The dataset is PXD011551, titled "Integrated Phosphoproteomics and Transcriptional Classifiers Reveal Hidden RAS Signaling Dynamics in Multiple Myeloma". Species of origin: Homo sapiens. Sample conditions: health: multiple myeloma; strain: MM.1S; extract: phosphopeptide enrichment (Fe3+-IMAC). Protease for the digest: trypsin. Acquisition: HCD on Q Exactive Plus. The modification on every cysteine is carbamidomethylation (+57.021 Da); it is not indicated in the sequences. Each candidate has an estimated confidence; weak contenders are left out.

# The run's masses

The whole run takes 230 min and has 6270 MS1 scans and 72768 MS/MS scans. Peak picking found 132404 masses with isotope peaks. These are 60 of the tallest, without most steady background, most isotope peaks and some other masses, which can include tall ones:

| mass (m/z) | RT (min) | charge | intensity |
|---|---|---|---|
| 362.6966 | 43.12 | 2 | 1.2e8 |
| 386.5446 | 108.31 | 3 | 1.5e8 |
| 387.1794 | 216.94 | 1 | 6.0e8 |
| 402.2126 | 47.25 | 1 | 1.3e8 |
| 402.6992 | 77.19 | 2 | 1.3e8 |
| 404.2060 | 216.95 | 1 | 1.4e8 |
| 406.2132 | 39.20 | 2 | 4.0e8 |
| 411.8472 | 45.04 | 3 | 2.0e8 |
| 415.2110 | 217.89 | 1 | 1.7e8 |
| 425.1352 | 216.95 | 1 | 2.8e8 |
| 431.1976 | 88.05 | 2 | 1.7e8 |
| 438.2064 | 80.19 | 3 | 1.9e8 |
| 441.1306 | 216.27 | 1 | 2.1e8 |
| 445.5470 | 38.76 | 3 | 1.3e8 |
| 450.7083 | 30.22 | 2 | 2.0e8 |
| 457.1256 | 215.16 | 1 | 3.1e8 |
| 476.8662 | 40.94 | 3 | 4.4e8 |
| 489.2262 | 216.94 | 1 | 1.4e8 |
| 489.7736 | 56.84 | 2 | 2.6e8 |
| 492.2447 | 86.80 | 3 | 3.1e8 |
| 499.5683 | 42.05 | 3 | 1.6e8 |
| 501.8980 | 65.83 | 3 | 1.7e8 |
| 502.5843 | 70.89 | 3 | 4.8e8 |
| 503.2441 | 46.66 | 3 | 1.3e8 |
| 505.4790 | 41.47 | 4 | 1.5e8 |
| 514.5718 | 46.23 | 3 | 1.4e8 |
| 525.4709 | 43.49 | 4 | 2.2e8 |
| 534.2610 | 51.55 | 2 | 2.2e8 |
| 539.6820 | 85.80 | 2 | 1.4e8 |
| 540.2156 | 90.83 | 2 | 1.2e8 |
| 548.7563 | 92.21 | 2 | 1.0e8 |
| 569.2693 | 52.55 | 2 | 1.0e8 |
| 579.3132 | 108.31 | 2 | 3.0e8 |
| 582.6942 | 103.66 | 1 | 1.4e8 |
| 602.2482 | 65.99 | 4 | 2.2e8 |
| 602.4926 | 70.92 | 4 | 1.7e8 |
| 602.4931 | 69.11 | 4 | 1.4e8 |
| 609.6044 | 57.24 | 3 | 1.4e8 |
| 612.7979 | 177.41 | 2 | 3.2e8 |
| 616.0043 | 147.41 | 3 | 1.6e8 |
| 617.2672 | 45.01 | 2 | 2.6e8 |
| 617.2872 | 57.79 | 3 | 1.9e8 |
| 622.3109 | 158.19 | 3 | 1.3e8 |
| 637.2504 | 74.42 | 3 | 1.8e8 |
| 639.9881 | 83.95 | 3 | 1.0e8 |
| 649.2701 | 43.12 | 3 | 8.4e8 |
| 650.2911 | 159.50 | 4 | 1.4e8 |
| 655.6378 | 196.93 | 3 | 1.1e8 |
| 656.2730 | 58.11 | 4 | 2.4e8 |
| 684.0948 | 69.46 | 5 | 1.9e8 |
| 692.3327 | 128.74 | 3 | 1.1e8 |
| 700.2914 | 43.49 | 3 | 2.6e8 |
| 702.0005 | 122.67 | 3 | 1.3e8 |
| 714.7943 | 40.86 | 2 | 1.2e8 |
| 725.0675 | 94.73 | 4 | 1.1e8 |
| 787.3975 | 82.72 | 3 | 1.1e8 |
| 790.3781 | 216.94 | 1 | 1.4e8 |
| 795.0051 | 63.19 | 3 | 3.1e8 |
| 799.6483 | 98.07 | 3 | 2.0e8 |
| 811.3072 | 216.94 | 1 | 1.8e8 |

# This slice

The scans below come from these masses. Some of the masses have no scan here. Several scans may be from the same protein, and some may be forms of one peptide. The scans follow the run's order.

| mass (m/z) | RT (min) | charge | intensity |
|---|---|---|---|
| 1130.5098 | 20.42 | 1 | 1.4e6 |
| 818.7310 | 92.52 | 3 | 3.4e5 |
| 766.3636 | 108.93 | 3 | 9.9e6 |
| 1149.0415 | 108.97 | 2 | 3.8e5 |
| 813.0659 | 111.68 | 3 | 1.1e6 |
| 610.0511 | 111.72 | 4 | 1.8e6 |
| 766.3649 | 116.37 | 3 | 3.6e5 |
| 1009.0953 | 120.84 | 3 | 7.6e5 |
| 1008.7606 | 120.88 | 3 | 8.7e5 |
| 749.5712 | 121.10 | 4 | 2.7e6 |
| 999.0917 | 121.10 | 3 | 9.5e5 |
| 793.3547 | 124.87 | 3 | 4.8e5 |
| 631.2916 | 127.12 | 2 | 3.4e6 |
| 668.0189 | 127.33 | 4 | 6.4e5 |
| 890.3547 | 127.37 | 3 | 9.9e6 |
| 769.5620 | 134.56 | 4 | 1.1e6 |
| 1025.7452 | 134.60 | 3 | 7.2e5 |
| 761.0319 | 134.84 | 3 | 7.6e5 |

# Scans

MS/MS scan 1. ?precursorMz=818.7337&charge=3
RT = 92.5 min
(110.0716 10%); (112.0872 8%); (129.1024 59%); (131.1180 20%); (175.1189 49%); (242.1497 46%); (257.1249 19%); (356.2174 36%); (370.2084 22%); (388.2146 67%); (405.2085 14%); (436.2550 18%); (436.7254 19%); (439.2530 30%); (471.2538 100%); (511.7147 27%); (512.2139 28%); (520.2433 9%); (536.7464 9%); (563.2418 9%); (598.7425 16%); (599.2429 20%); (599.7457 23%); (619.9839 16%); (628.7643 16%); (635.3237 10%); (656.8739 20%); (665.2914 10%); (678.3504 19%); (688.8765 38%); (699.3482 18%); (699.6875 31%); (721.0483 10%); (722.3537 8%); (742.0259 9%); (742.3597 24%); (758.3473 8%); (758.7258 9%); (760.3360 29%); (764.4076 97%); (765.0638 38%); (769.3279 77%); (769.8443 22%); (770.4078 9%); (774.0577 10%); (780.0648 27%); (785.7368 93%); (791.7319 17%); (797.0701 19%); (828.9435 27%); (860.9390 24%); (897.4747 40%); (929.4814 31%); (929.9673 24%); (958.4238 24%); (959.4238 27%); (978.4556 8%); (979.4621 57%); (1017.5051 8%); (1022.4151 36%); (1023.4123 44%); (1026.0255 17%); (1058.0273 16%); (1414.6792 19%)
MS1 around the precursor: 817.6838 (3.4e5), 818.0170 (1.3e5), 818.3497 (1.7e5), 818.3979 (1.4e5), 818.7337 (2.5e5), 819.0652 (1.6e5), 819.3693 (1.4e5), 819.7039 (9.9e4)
Likeliest peptide: LQQQHSEQPPLQPS(+79.97)PVM(+15.99)TRR as its M+1 isotope [good]
From: Torsin-1A-interacting protein 1 (TOR1AIP1, Q5JTV8)
Fragment assignments: 175.1189 y1, 388.2146 y6++, 520.2433 y8++, 978.4556 y16++, 242.1497 b2, 370.2084 b3, 635.3237 b5, 722.3537 b6, 979.4621 b8, 1414.6792 b12, 356.2174 y6-CH4SO++, 471.2538 y8-H3PO4++, 688.8765 y12-H3PO4++, 860.9390 y15-H3PO4++, 929.4814 y16-H3PO4++, 699.3482 b12-NH3++, 785.7368 precursor-H3PO4+++, 436.2550 int. QPPL, 110.0716 imm H, 112.0872 imm R-NH3

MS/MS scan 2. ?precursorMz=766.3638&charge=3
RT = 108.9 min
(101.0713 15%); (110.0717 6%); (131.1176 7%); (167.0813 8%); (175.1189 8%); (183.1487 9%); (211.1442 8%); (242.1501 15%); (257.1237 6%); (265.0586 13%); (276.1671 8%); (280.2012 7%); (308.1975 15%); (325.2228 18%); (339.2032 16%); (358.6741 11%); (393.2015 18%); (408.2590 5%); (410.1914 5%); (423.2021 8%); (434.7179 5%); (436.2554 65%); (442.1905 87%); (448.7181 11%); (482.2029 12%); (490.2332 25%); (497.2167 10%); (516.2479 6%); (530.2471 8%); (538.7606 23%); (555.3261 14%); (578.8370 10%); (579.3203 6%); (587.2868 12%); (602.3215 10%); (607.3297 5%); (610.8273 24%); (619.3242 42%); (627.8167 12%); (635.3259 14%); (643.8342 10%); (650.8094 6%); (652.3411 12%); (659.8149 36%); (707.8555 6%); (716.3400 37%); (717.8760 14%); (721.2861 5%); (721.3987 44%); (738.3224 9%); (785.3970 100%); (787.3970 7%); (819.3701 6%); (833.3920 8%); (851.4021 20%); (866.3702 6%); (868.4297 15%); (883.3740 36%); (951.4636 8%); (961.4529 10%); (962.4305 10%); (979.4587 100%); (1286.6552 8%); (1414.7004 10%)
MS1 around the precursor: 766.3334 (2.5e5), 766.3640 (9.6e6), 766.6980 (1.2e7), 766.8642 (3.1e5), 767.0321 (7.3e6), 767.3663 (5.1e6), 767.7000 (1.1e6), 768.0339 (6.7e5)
Likeliest peptide: LQQQHSEQPPLQPS(+79.97)PVM(+15.99)TR [firm]
From: Torsin-1A-interacting protein 1 (TOR1AIP1, Q5JTV8)
Fragment assignments: 175.1189 y1, 276.1671 y2, 423.2021 y3, 619.3242 y5, 883.3740 y7, 442.1905 y7++, 659.8149 y11++, 242.1501 b2, 635.3259 b5, 851.4021 b7, 979.4587 b8, 490.2332 b8++, 538.7606 b9++, 587.2868 b10++, 1286.6552 b11, 643.8342 b11++, 1414.7004 b12, 707.8555 b12++, 555.3261 y5-CH4SO, 785.3970 y7-H3PO4, 393.2015 y7-H3PO4++, 410.1914 y7-CH4SO++, 497.2167 y8-H2O++, 610.8273 y11-H3PO4++, 627.8167 y11-CH4SO++, 650.8094 y11-H2O++, 833.3920 b7-H2O, 961.4529 b8-H2O, 962.4305 b8-NH3, 530.2471 b9-NH3++, 607.3297 a5, 951.4636 a8, 183.1487 int. PL-CO, 211.1442 int. PL, 257.1237 int. QQ, 265.0586 int. PS(+79.97), 308.1975 int. PPL, 339.2032 int. PLQ, 436.2554 int. QPPL, 482.2029 int. QHSE, 101.0713 imm Q, 110.0717 imm H

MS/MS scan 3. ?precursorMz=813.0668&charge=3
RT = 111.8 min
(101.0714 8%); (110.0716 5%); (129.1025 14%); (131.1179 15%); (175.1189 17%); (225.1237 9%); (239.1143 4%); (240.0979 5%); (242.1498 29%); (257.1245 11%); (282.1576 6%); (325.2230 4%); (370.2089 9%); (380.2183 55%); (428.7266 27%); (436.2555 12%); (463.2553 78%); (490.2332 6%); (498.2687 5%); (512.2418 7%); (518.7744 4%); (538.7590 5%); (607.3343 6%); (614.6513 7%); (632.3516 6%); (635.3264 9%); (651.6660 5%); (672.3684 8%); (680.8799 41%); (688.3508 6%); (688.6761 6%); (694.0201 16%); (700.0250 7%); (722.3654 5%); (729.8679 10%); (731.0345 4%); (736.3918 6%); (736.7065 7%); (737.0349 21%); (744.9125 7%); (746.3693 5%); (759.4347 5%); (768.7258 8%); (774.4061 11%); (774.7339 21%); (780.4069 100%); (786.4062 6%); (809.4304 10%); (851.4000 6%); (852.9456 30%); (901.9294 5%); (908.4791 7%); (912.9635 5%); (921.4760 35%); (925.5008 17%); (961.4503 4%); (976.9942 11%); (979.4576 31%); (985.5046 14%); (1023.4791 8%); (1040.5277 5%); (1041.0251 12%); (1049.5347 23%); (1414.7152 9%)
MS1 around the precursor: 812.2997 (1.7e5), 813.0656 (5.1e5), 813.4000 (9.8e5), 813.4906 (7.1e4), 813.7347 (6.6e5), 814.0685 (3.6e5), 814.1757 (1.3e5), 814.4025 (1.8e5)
Relative to scan 2, this peptide measures about 140.11 Da heavier. The peaks in common include scan 2's b2, b5, b7, b8, b8++, b9++, b12 and y1. Shifted by that mass, divided by the ion's charge: scan 2's y5 to 759.4347 (y6 here), y7 to 1023.4791 (y8 here), y7++ to 512.2418 (y8++ here), y11++ to 729.8679 (y12++ here).
Likeliest peptide: LQQQHSEQPPLQPS(+79.97)PVMTRR [firm]
From: Torsin-1A-interacting protein 1 (TOR1AIP1, Q5JTV8)
Fragment assignments: 175.1189 y1, 282.1576 y4++, 759.4347 y6, 380.2183 y6++, 1023.4791 y8, 512.2418 y8++, 729.8679 y12++, 901.9294 y15++, 242.1498 b2, 370.2089 b3, 498.2687 b4, 635.3264 b5, 851.4000 b7, 979.4576 b8, 490.2332 b8++, 538.7590 b9++, 1414.7152 b12, 925.5008 y8-H3PO4, 463.2553 y8-H3PO4++, 632.3516 y11-H3PO4++, 680.8799 y12-H3PO4++, 744.9125 y13-H3PO4++, 809.4304 y14-H3PO4++, 852.9456 y15-H3PO4++, 921.4760 y16-H3PO4++, 985.5046 y17-H3PO4++, 1049.5347 y18-H3PO4++, 225.1237 b2-NH3, 961.4503 b8-H2O, 607.3343 a5, 780.4069 precursor-H3PO4+++, 257.1245 int. QQ, 436.2555 int. QPPL, 101.0714 imm Q, 110.0716 imm H

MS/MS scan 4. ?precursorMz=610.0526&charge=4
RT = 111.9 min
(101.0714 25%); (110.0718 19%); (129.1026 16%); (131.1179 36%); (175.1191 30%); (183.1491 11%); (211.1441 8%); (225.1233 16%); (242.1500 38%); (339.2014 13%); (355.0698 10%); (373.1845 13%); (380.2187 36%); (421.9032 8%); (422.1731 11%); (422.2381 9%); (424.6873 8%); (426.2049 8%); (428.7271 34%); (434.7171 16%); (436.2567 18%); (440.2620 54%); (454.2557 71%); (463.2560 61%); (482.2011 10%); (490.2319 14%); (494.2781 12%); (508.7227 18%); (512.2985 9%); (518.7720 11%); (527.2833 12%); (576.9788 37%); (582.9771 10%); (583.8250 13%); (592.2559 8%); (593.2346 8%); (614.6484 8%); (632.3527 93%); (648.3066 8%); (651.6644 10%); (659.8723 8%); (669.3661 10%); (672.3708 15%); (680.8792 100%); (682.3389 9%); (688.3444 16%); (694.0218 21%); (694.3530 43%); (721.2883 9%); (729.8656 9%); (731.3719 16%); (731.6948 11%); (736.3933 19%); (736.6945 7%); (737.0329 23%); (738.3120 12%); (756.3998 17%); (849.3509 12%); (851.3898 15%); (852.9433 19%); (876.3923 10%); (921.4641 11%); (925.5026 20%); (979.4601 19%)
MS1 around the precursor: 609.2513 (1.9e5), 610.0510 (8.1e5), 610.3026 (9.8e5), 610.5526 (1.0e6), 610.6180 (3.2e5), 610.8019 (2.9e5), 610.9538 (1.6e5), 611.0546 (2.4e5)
Same neutral mass as scan 3, in a different charge state and at about the same time. Recurring here: that scan's b2, b8, b8++, y1, y6++ and y12++.
Likeliest peptide: LQQQHSEQPPLQPS(+79.97)PVMTRR [firm]
From: Torsin-1A-interacting protein 1 (TOR1AIP1, Q5JTV8)
Fragment assignments: 175.1191 y1, 380.2187 y6++, 729.8656 y12++, 242.1500 b2, 426.2049 b7++, 979.4601 b8, 490.2319 b8++, 925.5026 y8-H3PO4, 463.2560 y8-H3PO4++, 527.2833 y9-H3PO4++, 583.8250 y10-H3PO4++, 632.3527 y11-H3PO4++, 680.8792 y12-H3PO4++, 852.9433 y15-H3PO4++, 225.1233 b2-NH3, 183.1491 int. PL-CO, 211.1441 int. PL, 339.2014 int. PLQ, 436.2567 int. QPPL, 482.2011 int. QHSE, 101.0714 imm Q, 110.0718 imm H

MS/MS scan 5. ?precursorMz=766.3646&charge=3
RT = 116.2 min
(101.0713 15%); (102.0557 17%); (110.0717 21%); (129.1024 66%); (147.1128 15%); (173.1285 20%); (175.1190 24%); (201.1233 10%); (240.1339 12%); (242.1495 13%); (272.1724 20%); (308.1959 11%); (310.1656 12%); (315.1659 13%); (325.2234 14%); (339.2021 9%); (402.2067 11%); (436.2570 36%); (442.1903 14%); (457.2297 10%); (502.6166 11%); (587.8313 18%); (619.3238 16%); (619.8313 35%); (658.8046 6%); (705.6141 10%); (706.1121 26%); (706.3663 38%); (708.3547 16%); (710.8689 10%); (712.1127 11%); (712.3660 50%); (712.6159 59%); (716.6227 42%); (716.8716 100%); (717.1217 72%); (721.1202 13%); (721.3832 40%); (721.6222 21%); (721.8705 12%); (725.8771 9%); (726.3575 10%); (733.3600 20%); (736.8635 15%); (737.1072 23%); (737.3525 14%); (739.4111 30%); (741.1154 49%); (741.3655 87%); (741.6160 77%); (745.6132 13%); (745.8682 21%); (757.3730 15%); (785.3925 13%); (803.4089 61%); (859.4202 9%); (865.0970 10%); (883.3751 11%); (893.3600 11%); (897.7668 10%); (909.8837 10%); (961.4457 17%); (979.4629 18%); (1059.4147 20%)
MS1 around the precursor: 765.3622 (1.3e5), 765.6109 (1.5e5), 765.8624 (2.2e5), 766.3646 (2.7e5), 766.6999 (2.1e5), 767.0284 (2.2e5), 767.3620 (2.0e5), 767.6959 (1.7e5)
Same precursor as scan 2, but 7 min later. A modification may sit on another residue here, which would move the fragments between the two sites. Recurring here: scan 2's b2, y1 and y5.
Likeliest peptide: LQQQHS(+79.97)EQPPLQPSPVM(+15.99)TR [good]
From: Torsin-1A-interacting protein 1 (TOR1AIP1, Q5JTV8)
Fragment assignments: 175.1190 y1, 619.3238 y5, 310.1656 y5++, 803.4089 y7, 402.2067 y7++, 619.8313 y11++, 242.1495 b2, 739.4111 y7-CH4SO, 785.3925 y7-H2O, 457.2297 y8-H2O++, 587.8313 y11-CH4SO++, 961.4457 b8-H3PO4, 308.1959 int. PPL, 339.2021 int. PLQ, 436.2570 int. QPPL, 101.0713 imm Q, 102.0557 imm E, 110.0717 imm H

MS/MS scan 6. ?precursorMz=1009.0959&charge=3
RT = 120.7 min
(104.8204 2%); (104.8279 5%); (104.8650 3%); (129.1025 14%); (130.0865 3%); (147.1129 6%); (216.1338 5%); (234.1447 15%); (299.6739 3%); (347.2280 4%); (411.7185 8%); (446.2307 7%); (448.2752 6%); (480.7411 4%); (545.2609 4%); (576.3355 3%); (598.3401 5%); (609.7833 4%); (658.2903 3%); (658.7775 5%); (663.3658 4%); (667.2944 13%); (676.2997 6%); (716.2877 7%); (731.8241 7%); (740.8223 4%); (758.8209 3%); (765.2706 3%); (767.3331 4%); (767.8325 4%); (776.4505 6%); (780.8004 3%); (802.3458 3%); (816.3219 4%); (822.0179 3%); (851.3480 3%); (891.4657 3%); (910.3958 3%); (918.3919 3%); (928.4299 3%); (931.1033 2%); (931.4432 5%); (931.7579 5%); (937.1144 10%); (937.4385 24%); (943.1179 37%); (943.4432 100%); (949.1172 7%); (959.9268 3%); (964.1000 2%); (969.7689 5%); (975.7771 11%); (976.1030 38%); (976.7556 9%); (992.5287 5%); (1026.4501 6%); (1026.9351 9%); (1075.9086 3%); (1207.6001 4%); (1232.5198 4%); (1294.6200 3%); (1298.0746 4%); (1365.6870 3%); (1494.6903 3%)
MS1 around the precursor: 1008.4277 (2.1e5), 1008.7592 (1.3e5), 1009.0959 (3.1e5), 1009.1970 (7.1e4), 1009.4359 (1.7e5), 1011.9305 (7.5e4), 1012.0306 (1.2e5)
Likeliest peptide: RGLRDSHS(+79.97)S(+79.97)EEDEASSQTDLSQTISK as its M+2 isotope [good]; else RGLRDS(+79.97)HSS(+79.97)EEDEASSQTDLSQTISK as its M+2 isotope [speculative]
Localization is not certain.
From: Torsin-1A-interacting protein 1 (TOR1AIP1, Q5JTV8)
Fragment assignments, taking the likeliest candidate: 147.1129 y1, 234.1447 y2, 347.2280 y3, 448.2752 y4, 576.3355 y5, 663.3658 y6, 776.4505 y7, 891.4657 y8, 992.5287 y9, 1207.6001 y11, 1365.6870 y13, 598.3401 b5, 299.6739 b5++, 411.7185 b7++, 765.2706 b12++, 129.1025 y1-H2O, 130.0865 y1-NH3, 216.1338 y2-H2O, 446.2307 b8-H3PO4++, 658.7775 b11-H3PO4++, 716.2877 b12-H3PO4++, 780.8004 b13-H3PO4++, 816.3219 b14-H3PO4++, 975.7771 precursor-H3PO4+++, 976.1030 precursor-H3PO4+++ 13C

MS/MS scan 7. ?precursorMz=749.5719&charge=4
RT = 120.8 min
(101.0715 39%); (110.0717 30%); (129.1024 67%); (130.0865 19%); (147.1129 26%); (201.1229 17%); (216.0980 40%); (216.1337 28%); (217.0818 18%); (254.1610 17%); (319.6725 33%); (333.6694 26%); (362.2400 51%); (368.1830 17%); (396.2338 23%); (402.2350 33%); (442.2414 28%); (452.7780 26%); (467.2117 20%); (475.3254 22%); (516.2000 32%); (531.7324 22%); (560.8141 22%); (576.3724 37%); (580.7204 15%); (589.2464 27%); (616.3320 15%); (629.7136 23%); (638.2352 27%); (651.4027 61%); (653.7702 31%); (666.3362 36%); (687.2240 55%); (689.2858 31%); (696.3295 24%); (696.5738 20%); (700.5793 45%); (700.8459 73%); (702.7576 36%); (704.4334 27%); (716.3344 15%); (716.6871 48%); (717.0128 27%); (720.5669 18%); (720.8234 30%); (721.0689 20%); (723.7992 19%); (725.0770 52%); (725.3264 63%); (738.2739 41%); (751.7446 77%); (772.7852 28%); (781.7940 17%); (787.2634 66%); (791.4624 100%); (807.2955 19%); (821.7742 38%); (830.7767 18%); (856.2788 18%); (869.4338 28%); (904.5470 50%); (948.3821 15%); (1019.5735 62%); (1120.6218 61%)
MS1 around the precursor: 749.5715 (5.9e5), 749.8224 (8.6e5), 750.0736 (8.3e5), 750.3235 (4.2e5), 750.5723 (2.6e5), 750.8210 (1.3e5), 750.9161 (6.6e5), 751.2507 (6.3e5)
Likeliest peptide: GLRDSHS(+79.97)S(+79.97)EEDEASSQTDLSQTISKK [good]
From: Torsin-1A-interacting protein 1 (TOR1AIP1, Q5JTV8)
Fragment assignments: 147.1129 y1, 362.2400 y3, 475.3254 y4, 576.3724 y5, 704.4334 y6, 791.4624 y7, 396.2338 y7++, 904.5470 y8, 452.7780 y8++, 1019.5735 y9, 1120.6218 y10, 560.8141 y10++, 869.4338 y16++, 442.2414 b4, 666.3362 b6, 333.6694 b6++, 629.7136 b10++, 687.2240 b11++, 751.7446 b12++, 787.2634 b13++, 830.7767 b14++, 807.2955 b21+++, 129.1024 y1-H2O, 130.0865 y1-NH3, 616.3320 y11-NH3++, 368.1830 b7-H3PO4++, 516.2000 b9-H3PO4++, 580.7204 b10-H3PO4++, 638.2352 b11-H3PO4++, 702.7576 b12-H3PO4++, 738.2739 b13-H3PO4++, 781.7940 b14-H3PO4++, 821.7742 b14-H2O++, 725.0770 precursor-H3PO4++++, 201.1229 int. LS, 216.0980 int. SQ, 216.1337 int. SK, 217.0818 int. TD, 101.0715 imm Q, 110.0717 imm H, 725.3264 precursor-H3PO4++++ 13C

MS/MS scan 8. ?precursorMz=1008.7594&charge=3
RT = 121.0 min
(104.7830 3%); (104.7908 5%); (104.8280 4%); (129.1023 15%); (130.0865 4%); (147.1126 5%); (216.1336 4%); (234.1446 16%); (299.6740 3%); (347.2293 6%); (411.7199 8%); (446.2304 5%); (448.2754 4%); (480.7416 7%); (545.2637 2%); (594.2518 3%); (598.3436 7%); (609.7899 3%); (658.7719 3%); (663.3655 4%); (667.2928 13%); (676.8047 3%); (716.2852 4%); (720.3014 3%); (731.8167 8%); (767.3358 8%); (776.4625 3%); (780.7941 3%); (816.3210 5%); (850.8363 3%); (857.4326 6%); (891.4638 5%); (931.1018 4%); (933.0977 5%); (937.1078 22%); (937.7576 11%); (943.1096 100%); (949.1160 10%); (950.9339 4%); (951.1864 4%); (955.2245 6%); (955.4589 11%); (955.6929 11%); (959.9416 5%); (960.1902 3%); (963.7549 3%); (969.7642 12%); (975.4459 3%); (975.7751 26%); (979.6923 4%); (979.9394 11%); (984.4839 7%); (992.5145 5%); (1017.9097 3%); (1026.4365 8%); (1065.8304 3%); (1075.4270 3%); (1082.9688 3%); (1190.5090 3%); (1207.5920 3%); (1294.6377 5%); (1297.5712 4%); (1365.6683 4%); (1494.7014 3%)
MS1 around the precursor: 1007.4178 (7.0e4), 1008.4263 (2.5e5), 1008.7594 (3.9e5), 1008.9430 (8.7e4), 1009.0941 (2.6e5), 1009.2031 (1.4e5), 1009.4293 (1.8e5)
Likeliest peptide: RGLRDSHS(+79.97)S(+79.97)EEDEASSQTDLSQTISK as its M+1 isotope [fair]; else RGLRDS(+79.97)HSS(+79.97)EEDEASSQTDLSQTISK as its M+1 isotope [speculative]; else RGLRDS(+79.97)HS(+79.97)SEEDEASSQTDLSQTISK as its M+1 isotope [speculative]
Localization is not certain.
From: Torsin-1A-interacting protein 1 (TOR1AIP1, Q5JTV8)
Fragment assignments, taking the likeliest candidate: 147.1126 y1, 234.1446 y2, 347.2293 y3, 448.2754 y4, 663.3655 y6, 776.4625 y7, 891.4638 y8, 992.5145 y9, 1294.6377 y12, 1365.6683 y13, 1494.7014 y14, 1017.9097 y18++, 598.3436 b5, 299.6740 b5++, 411.7199 b7++, 129.1023 y1-H2O, 130.0865 y1-NH3, 216.1336 y2-H2O, 446.2304 b8-H3PO4++, 594.2518 b10-H3PO4++, 658.7719 b11-H3PO4++, 716.2852 b12-H3PO4++, 780.7941 b13-H3PO4++, 816.3210 b14-H3PO4++, 1075.4270 b19-H3PO4++, 975.7751 precursor-H3PO4+++

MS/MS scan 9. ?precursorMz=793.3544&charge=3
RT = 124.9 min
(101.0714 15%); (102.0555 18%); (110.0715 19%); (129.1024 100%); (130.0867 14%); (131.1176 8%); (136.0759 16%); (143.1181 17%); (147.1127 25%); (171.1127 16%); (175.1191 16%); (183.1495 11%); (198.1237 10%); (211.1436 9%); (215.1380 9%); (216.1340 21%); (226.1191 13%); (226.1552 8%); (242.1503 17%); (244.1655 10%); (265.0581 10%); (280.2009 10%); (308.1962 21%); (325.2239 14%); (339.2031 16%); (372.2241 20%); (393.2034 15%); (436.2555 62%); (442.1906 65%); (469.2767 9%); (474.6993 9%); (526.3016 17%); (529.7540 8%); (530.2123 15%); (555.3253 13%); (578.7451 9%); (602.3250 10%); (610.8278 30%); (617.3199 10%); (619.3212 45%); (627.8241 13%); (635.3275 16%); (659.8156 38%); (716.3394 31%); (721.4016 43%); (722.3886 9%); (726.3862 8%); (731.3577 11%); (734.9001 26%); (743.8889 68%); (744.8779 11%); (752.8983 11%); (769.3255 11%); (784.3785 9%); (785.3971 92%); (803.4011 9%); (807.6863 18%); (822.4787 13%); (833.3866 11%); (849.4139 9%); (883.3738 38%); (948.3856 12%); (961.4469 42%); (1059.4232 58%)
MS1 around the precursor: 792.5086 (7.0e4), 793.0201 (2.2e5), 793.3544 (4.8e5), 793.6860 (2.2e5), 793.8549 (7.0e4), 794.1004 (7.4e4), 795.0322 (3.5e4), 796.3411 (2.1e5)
Likeliest peptide: LQQQHS(+79.97)EQPPLQPS(+79.97)PVM(+15.99)TR as its M+1 isotope [good]
From: Torsin-1A-interacting protein 1 (TOR1AIP1, Q5JTV8)
Fragment assignments: 175.1191 y1, 619.3212 y5, 883.3738 y7, 442.1906 y7++, 659.8156 y11++, 242.1503 b2, 635.3275 b5, 1059.4232 b8, 530.2123 b8++, 578.7451 b9++, 555.3253 y5-CH4SO, 785.3971 y7-H3PO4, 393.2034 y7-H3PO4++, 610.8278 y11-H3PO4++, 617.3199 b5-H2O, 833.3866 b7-H3PO4, 961.4469 b8-H3PO4, 529.7540 b9-H3PO4++, 308.1962 int. PPL, 339.2031 int. PLQ, 436.2555 int. QPPL, 101.0714 imm Q, 102.0555 imm E, 110.0715 imm H

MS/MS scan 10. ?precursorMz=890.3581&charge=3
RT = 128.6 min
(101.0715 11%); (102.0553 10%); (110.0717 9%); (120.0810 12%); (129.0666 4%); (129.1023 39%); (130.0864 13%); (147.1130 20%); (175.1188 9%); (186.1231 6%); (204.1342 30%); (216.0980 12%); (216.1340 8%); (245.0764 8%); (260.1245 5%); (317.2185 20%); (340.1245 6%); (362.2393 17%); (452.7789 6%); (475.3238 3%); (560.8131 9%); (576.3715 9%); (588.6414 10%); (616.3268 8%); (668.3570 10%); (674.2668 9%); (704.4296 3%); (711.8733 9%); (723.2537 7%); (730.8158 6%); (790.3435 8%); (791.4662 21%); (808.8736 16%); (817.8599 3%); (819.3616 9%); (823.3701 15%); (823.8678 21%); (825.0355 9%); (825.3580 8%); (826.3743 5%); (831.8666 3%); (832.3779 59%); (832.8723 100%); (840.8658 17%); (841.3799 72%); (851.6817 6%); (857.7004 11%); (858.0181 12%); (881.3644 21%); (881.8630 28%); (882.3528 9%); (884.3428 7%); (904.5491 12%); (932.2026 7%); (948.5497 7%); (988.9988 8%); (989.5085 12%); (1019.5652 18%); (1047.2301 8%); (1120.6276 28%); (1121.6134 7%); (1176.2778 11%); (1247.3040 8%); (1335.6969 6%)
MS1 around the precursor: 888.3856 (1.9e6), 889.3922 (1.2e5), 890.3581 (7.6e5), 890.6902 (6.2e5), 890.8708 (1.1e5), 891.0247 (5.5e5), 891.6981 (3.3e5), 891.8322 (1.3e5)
Relative to scan 7, this peptide measures about 326.21 Da lighter. Recurring here: that scan's y5, y6, y7, y8, y8++, y9, y10 and y10++. Moved by the same mass, divided by the ion's charge: that scan's b6 to 340.1245 (b3 here), b12++ to 588.6414 (b9++ here).
Likeliest peptide: DSHS(+79.97)S(+79.97)EEDEASSQTDLSQTISKK [good]; else DS(+79.97)HS(+79.97)SEEDEASSQTDLSQTISKK [speculative]; else DS(+79.97)HSS(+79.97)EEDEASSQTDLSQTISKK [speculative]
Localization is not certain.
From: Torsin-1A-interacting protein 1 (TOR1AIP1, Q5JTV8)
Fragment assignments, taking the likeliest candidate: 147.1130 y1, 362.2393 y3, 475.3238 y4, 576.3715 y5, 704.4296 y6, 791.4662 y7, 904.5491 y8, 452.7789 y8++, 1019.5652 y9, 1120.6276 y10, 560.8131 y10++, 1335.6969 y12, 668.3570 y12++, 711.8733 y13++, 340.1245 b3, 932.2026 b7, 1047.2301 b8, 1176.2778 b9, 588.6414 b9++, 1247.3040 b10, 129.1023 y1-H2O, 130.0864 y1-NH3, 616.3268 y11-NH3++, 857.7004 precursor-H3PO4+++, 884.3428 precursor-H2O+++, 101.0715 imm Q, 102.0553 imm E, 110.0717 imm H

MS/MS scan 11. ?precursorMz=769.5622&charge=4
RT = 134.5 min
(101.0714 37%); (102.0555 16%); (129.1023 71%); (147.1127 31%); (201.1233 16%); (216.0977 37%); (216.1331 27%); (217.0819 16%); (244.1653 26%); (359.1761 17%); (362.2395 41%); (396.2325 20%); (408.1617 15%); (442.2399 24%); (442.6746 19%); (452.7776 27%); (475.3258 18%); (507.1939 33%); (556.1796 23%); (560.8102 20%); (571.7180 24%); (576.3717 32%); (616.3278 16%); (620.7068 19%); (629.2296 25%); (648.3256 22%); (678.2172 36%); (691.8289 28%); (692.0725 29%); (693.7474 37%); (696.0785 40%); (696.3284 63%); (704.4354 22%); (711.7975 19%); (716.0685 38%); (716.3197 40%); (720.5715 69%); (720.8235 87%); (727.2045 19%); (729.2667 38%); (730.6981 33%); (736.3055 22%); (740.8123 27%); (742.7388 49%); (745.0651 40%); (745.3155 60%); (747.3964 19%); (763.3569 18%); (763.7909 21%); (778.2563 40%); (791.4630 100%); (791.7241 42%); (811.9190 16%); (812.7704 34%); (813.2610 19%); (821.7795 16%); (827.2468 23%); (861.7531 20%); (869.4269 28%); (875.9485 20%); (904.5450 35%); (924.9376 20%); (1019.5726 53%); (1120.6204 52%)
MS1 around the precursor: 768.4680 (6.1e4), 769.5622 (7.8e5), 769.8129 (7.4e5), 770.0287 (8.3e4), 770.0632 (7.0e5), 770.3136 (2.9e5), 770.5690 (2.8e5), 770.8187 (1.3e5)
Against scan 7, this peptide measures about 79.96 Da heavier. Shared peaks include scan 7's y7, y7++, y8, y8++, y9, y10, y10++ and y16++. Shifted by that mass, divided by the ion's charge: scan 7's b11++ to 727.2045, b12++ to 791.7241, b13++ to 827.2468.
Likeliest peptide: GLRDS(+79.97)HS(+79.97)S(+79.97)EEDEASSQTDLSQTISKK [firm]
From: Torsin-1A-interacting protein 1 (TOR1AIP1, Q5JTV8)
Fragment assignments: 147.1127 y1, 362.2395 y3, 475.3258 y4, 576.3717 y5, 704.4354 y6, 791.4630 y7, 396.2325 y7++, 904.5450 y8, 452.7776 y8++, 1019.5726 y9, 1120.6204 y10, 560.8102 y10++, 747.3964 y14++, 811.9190 y15++, 869.4269 y16++, 442.2399 b4, 727.2045 b11++, 791.7241 b12++, 827.2468 b13++, 129.1023 y1-H2O, 616.3278 y11-NH3++, 924.9376 y17-H2O++, 648.3256 b6-H3PO4, 729.2667 b6-NH3, 408.1617 b7-H3PO4++, 556.1796 b9-H3PO4++, 620.7068 b10-H3PO4++, 678.2172 b11-H3PO4++, 742.7388 b12-H3PO4++, 778.2563 b13-H3PO4++, 821.7795 b14-H3PO4++, 861.7531 b14-H2O++, 745.0651 precursor-H3PO4++++, 201.1233 int. LS, 216.0977 int. SQ, 216.1331 int. SK, 217.0819 int. TD, 101.0714 imm Q, 102.0555 imm E, 745.3155 precursor-H3PO4++++ 13C

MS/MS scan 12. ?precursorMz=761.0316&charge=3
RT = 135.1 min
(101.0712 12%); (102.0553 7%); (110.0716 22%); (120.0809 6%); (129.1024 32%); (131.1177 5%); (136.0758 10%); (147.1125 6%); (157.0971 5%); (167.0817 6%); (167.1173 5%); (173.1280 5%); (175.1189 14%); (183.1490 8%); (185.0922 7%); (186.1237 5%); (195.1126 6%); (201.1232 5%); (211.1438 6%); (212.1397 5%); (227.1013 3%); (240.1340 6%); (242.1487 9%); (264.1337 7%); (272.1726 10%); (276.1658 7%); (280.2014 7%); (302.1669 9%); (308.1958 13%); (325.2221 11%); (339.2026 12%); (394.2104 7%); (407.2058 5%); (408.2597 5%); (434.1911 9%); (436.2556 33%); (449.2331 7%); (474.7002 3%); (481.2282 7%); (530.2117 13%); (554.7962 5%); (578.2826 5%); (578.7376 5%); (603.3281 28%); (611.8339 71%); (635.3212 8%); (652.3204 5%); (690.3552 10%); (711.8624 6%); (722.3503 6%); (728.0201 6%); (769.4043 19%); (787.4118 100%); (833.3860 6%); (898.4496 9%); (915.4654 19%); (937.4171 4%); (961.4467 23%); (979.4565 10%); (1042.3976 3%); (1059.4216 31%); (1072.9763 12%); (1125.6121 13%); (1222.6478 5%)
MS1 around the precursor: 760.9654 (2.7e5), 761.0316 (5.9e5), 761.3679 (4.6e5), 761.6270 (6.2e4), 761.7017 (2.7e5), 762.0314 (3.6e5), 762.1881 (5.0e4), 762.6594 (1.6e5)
Against scan 2, this peptide measures about 16.00 Da lighter. Shared peaks include that scan's b2, b5, y1 and y2. Shifted by that mass: scan 2's y3 to 407.2058, y5 to 603.3281.
Likeliest peptide: LQQQHS(+79.97)EQPPLQPSPVMTR [firm]
From: Torsin-1A-interacting protein 1 (TOR1AIP1, Q5JTV8)
Fragment assignments: 175.1189 y1, 276.1658 y2, 407.2058 y3, 603.3281 y5, 302.1669 y5++, 690.3552 y6, 787.4118 y7, 394.2104 y7++, 915.4654 y8, 1125.6121 y10, 1222.6478 y11, 611.8339 y11++, 242.1487 b2, 635.3212 b5, 1059.4216 b8, 530.2117 b8++, 578.7376 b9++, 769.4043 y7-H2O, 898.4496 y8-NH3, 449.2331 y8-H2O++, 554.7962 y10-NH3++, 833.3860 b7-H3PO4, 961.4467 b8-H3PO4, 1042.3976 b8-NH3, 481.2282 b8-H3PO4++, 578.2826 b10-H3PO4++, 157.0971 int. PS-CO, 167.0817 int. PS-H2O, 167.1173 int. PP-CO, 183.1490 int. PL-CO, 185.0922 int. PS, 195.1126 int. PP, 211.1438 int. PL, 308.1958 int. PPL, 339.2026 int. PLQ, 436.2556 int. QPPL, 101.0712 imm Q, 102.0553 imm E, 110.0716 imm H

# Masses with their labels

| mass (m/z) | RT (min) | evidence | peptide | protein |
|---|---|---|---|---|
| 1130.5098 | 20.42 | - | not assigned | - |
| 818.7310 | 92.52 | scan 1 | LQQQHSEQPPLQPS(+79.97)PVM(+15.99)TRR as its M+1 isotope | TOR1AIP1 |
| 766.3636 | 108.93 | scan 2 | LQQQHSEQPPLQPS(+79.97)PVM(+15.99)TR | TOR1AIP1 |
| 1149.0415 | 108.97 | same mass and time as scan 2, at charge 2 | LQQQHSEQPPLQPS(+79.97)PVM(+15.99)TR | TOR1AIP1 |
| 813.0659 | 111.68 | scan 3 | LQQQHSEQPPLQPS(+79.97)PVMTRR | TOR1AIP1 |
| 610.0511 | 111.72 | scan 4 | LQQQHSEQPPLQPS(+79.97)PVMTRR | TOR1AIP1 |
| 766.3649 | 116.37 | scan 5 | LQQQHS(+79.97)EQPPLQPSPVM(+15.99)TR | TOR1AIP1 |
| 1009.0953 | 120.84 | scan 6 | RGLRDSHS(+79.97)S(+79.97)EEDEASSQTDLSQTISK as its M+2 isotope (site uncertain) | TOR1AIP1 |
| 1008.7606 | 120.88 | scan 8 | RGLRDSHS(+79.97)S(+79.97)EEDEASSQTDLSQTISK as its M+1 isotope (site uncertain) | TOR1AIP1 |
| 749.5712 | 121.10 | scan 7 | GLRDSHS(+79.97)S(+79.97)EEDEASSQTDLSQTISKK | TOR1AIP1 |
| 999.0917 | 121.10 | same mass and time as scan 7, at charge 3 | GLRDSHS(+79.97)S(+79.97)EEDEASSQTDLSQTISKK | TOR1AIP1 |
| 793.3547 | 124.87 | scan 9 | LQQQHS(+79.97)EQPPLQPS(+79.97)PVM(+15.99)TR as its M+1 isotope | TOR1AIP1 |
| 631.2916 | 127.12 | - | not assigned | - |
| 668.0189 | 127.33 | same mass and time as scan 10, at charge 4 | DSHS(+79.97)S(+79.97)EEDEASSQTDLSQTISKK (site uncertain) | TOR1AIP1 |
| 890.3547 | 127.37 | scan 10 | DSHS(+79.97)S(+79.97)EEDEASSQTDLSQTISKK (site uncertain) | TOR1AIP1 |
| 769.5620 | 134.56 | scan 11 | GLRDS(+79.97)HS(+79.97)S(+79.97)EEDEASSQTDLSQTISKK | TOR1AIP1 |
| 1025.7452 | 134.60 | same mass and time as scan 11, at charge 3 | GLRDS(+79.97)HS(+79.97)S(+79.97)EEDEASSQTDLSQTISKK | TOR1AIP1 |
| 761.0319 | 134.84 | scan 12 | LQQQHS(+79.97)EQPPLQPSPVMTR | TOR1AIP1 |

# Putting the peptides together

- Scans 1, 2, 3, 4, 5, 6, 7, 8, 9, 10, 11 and 12: 5 peptides of Torsin-1A-interacting protein 1 (TOR1AIP1, Q5JTV8). These scans cover residues 130-175 of its 583 residues.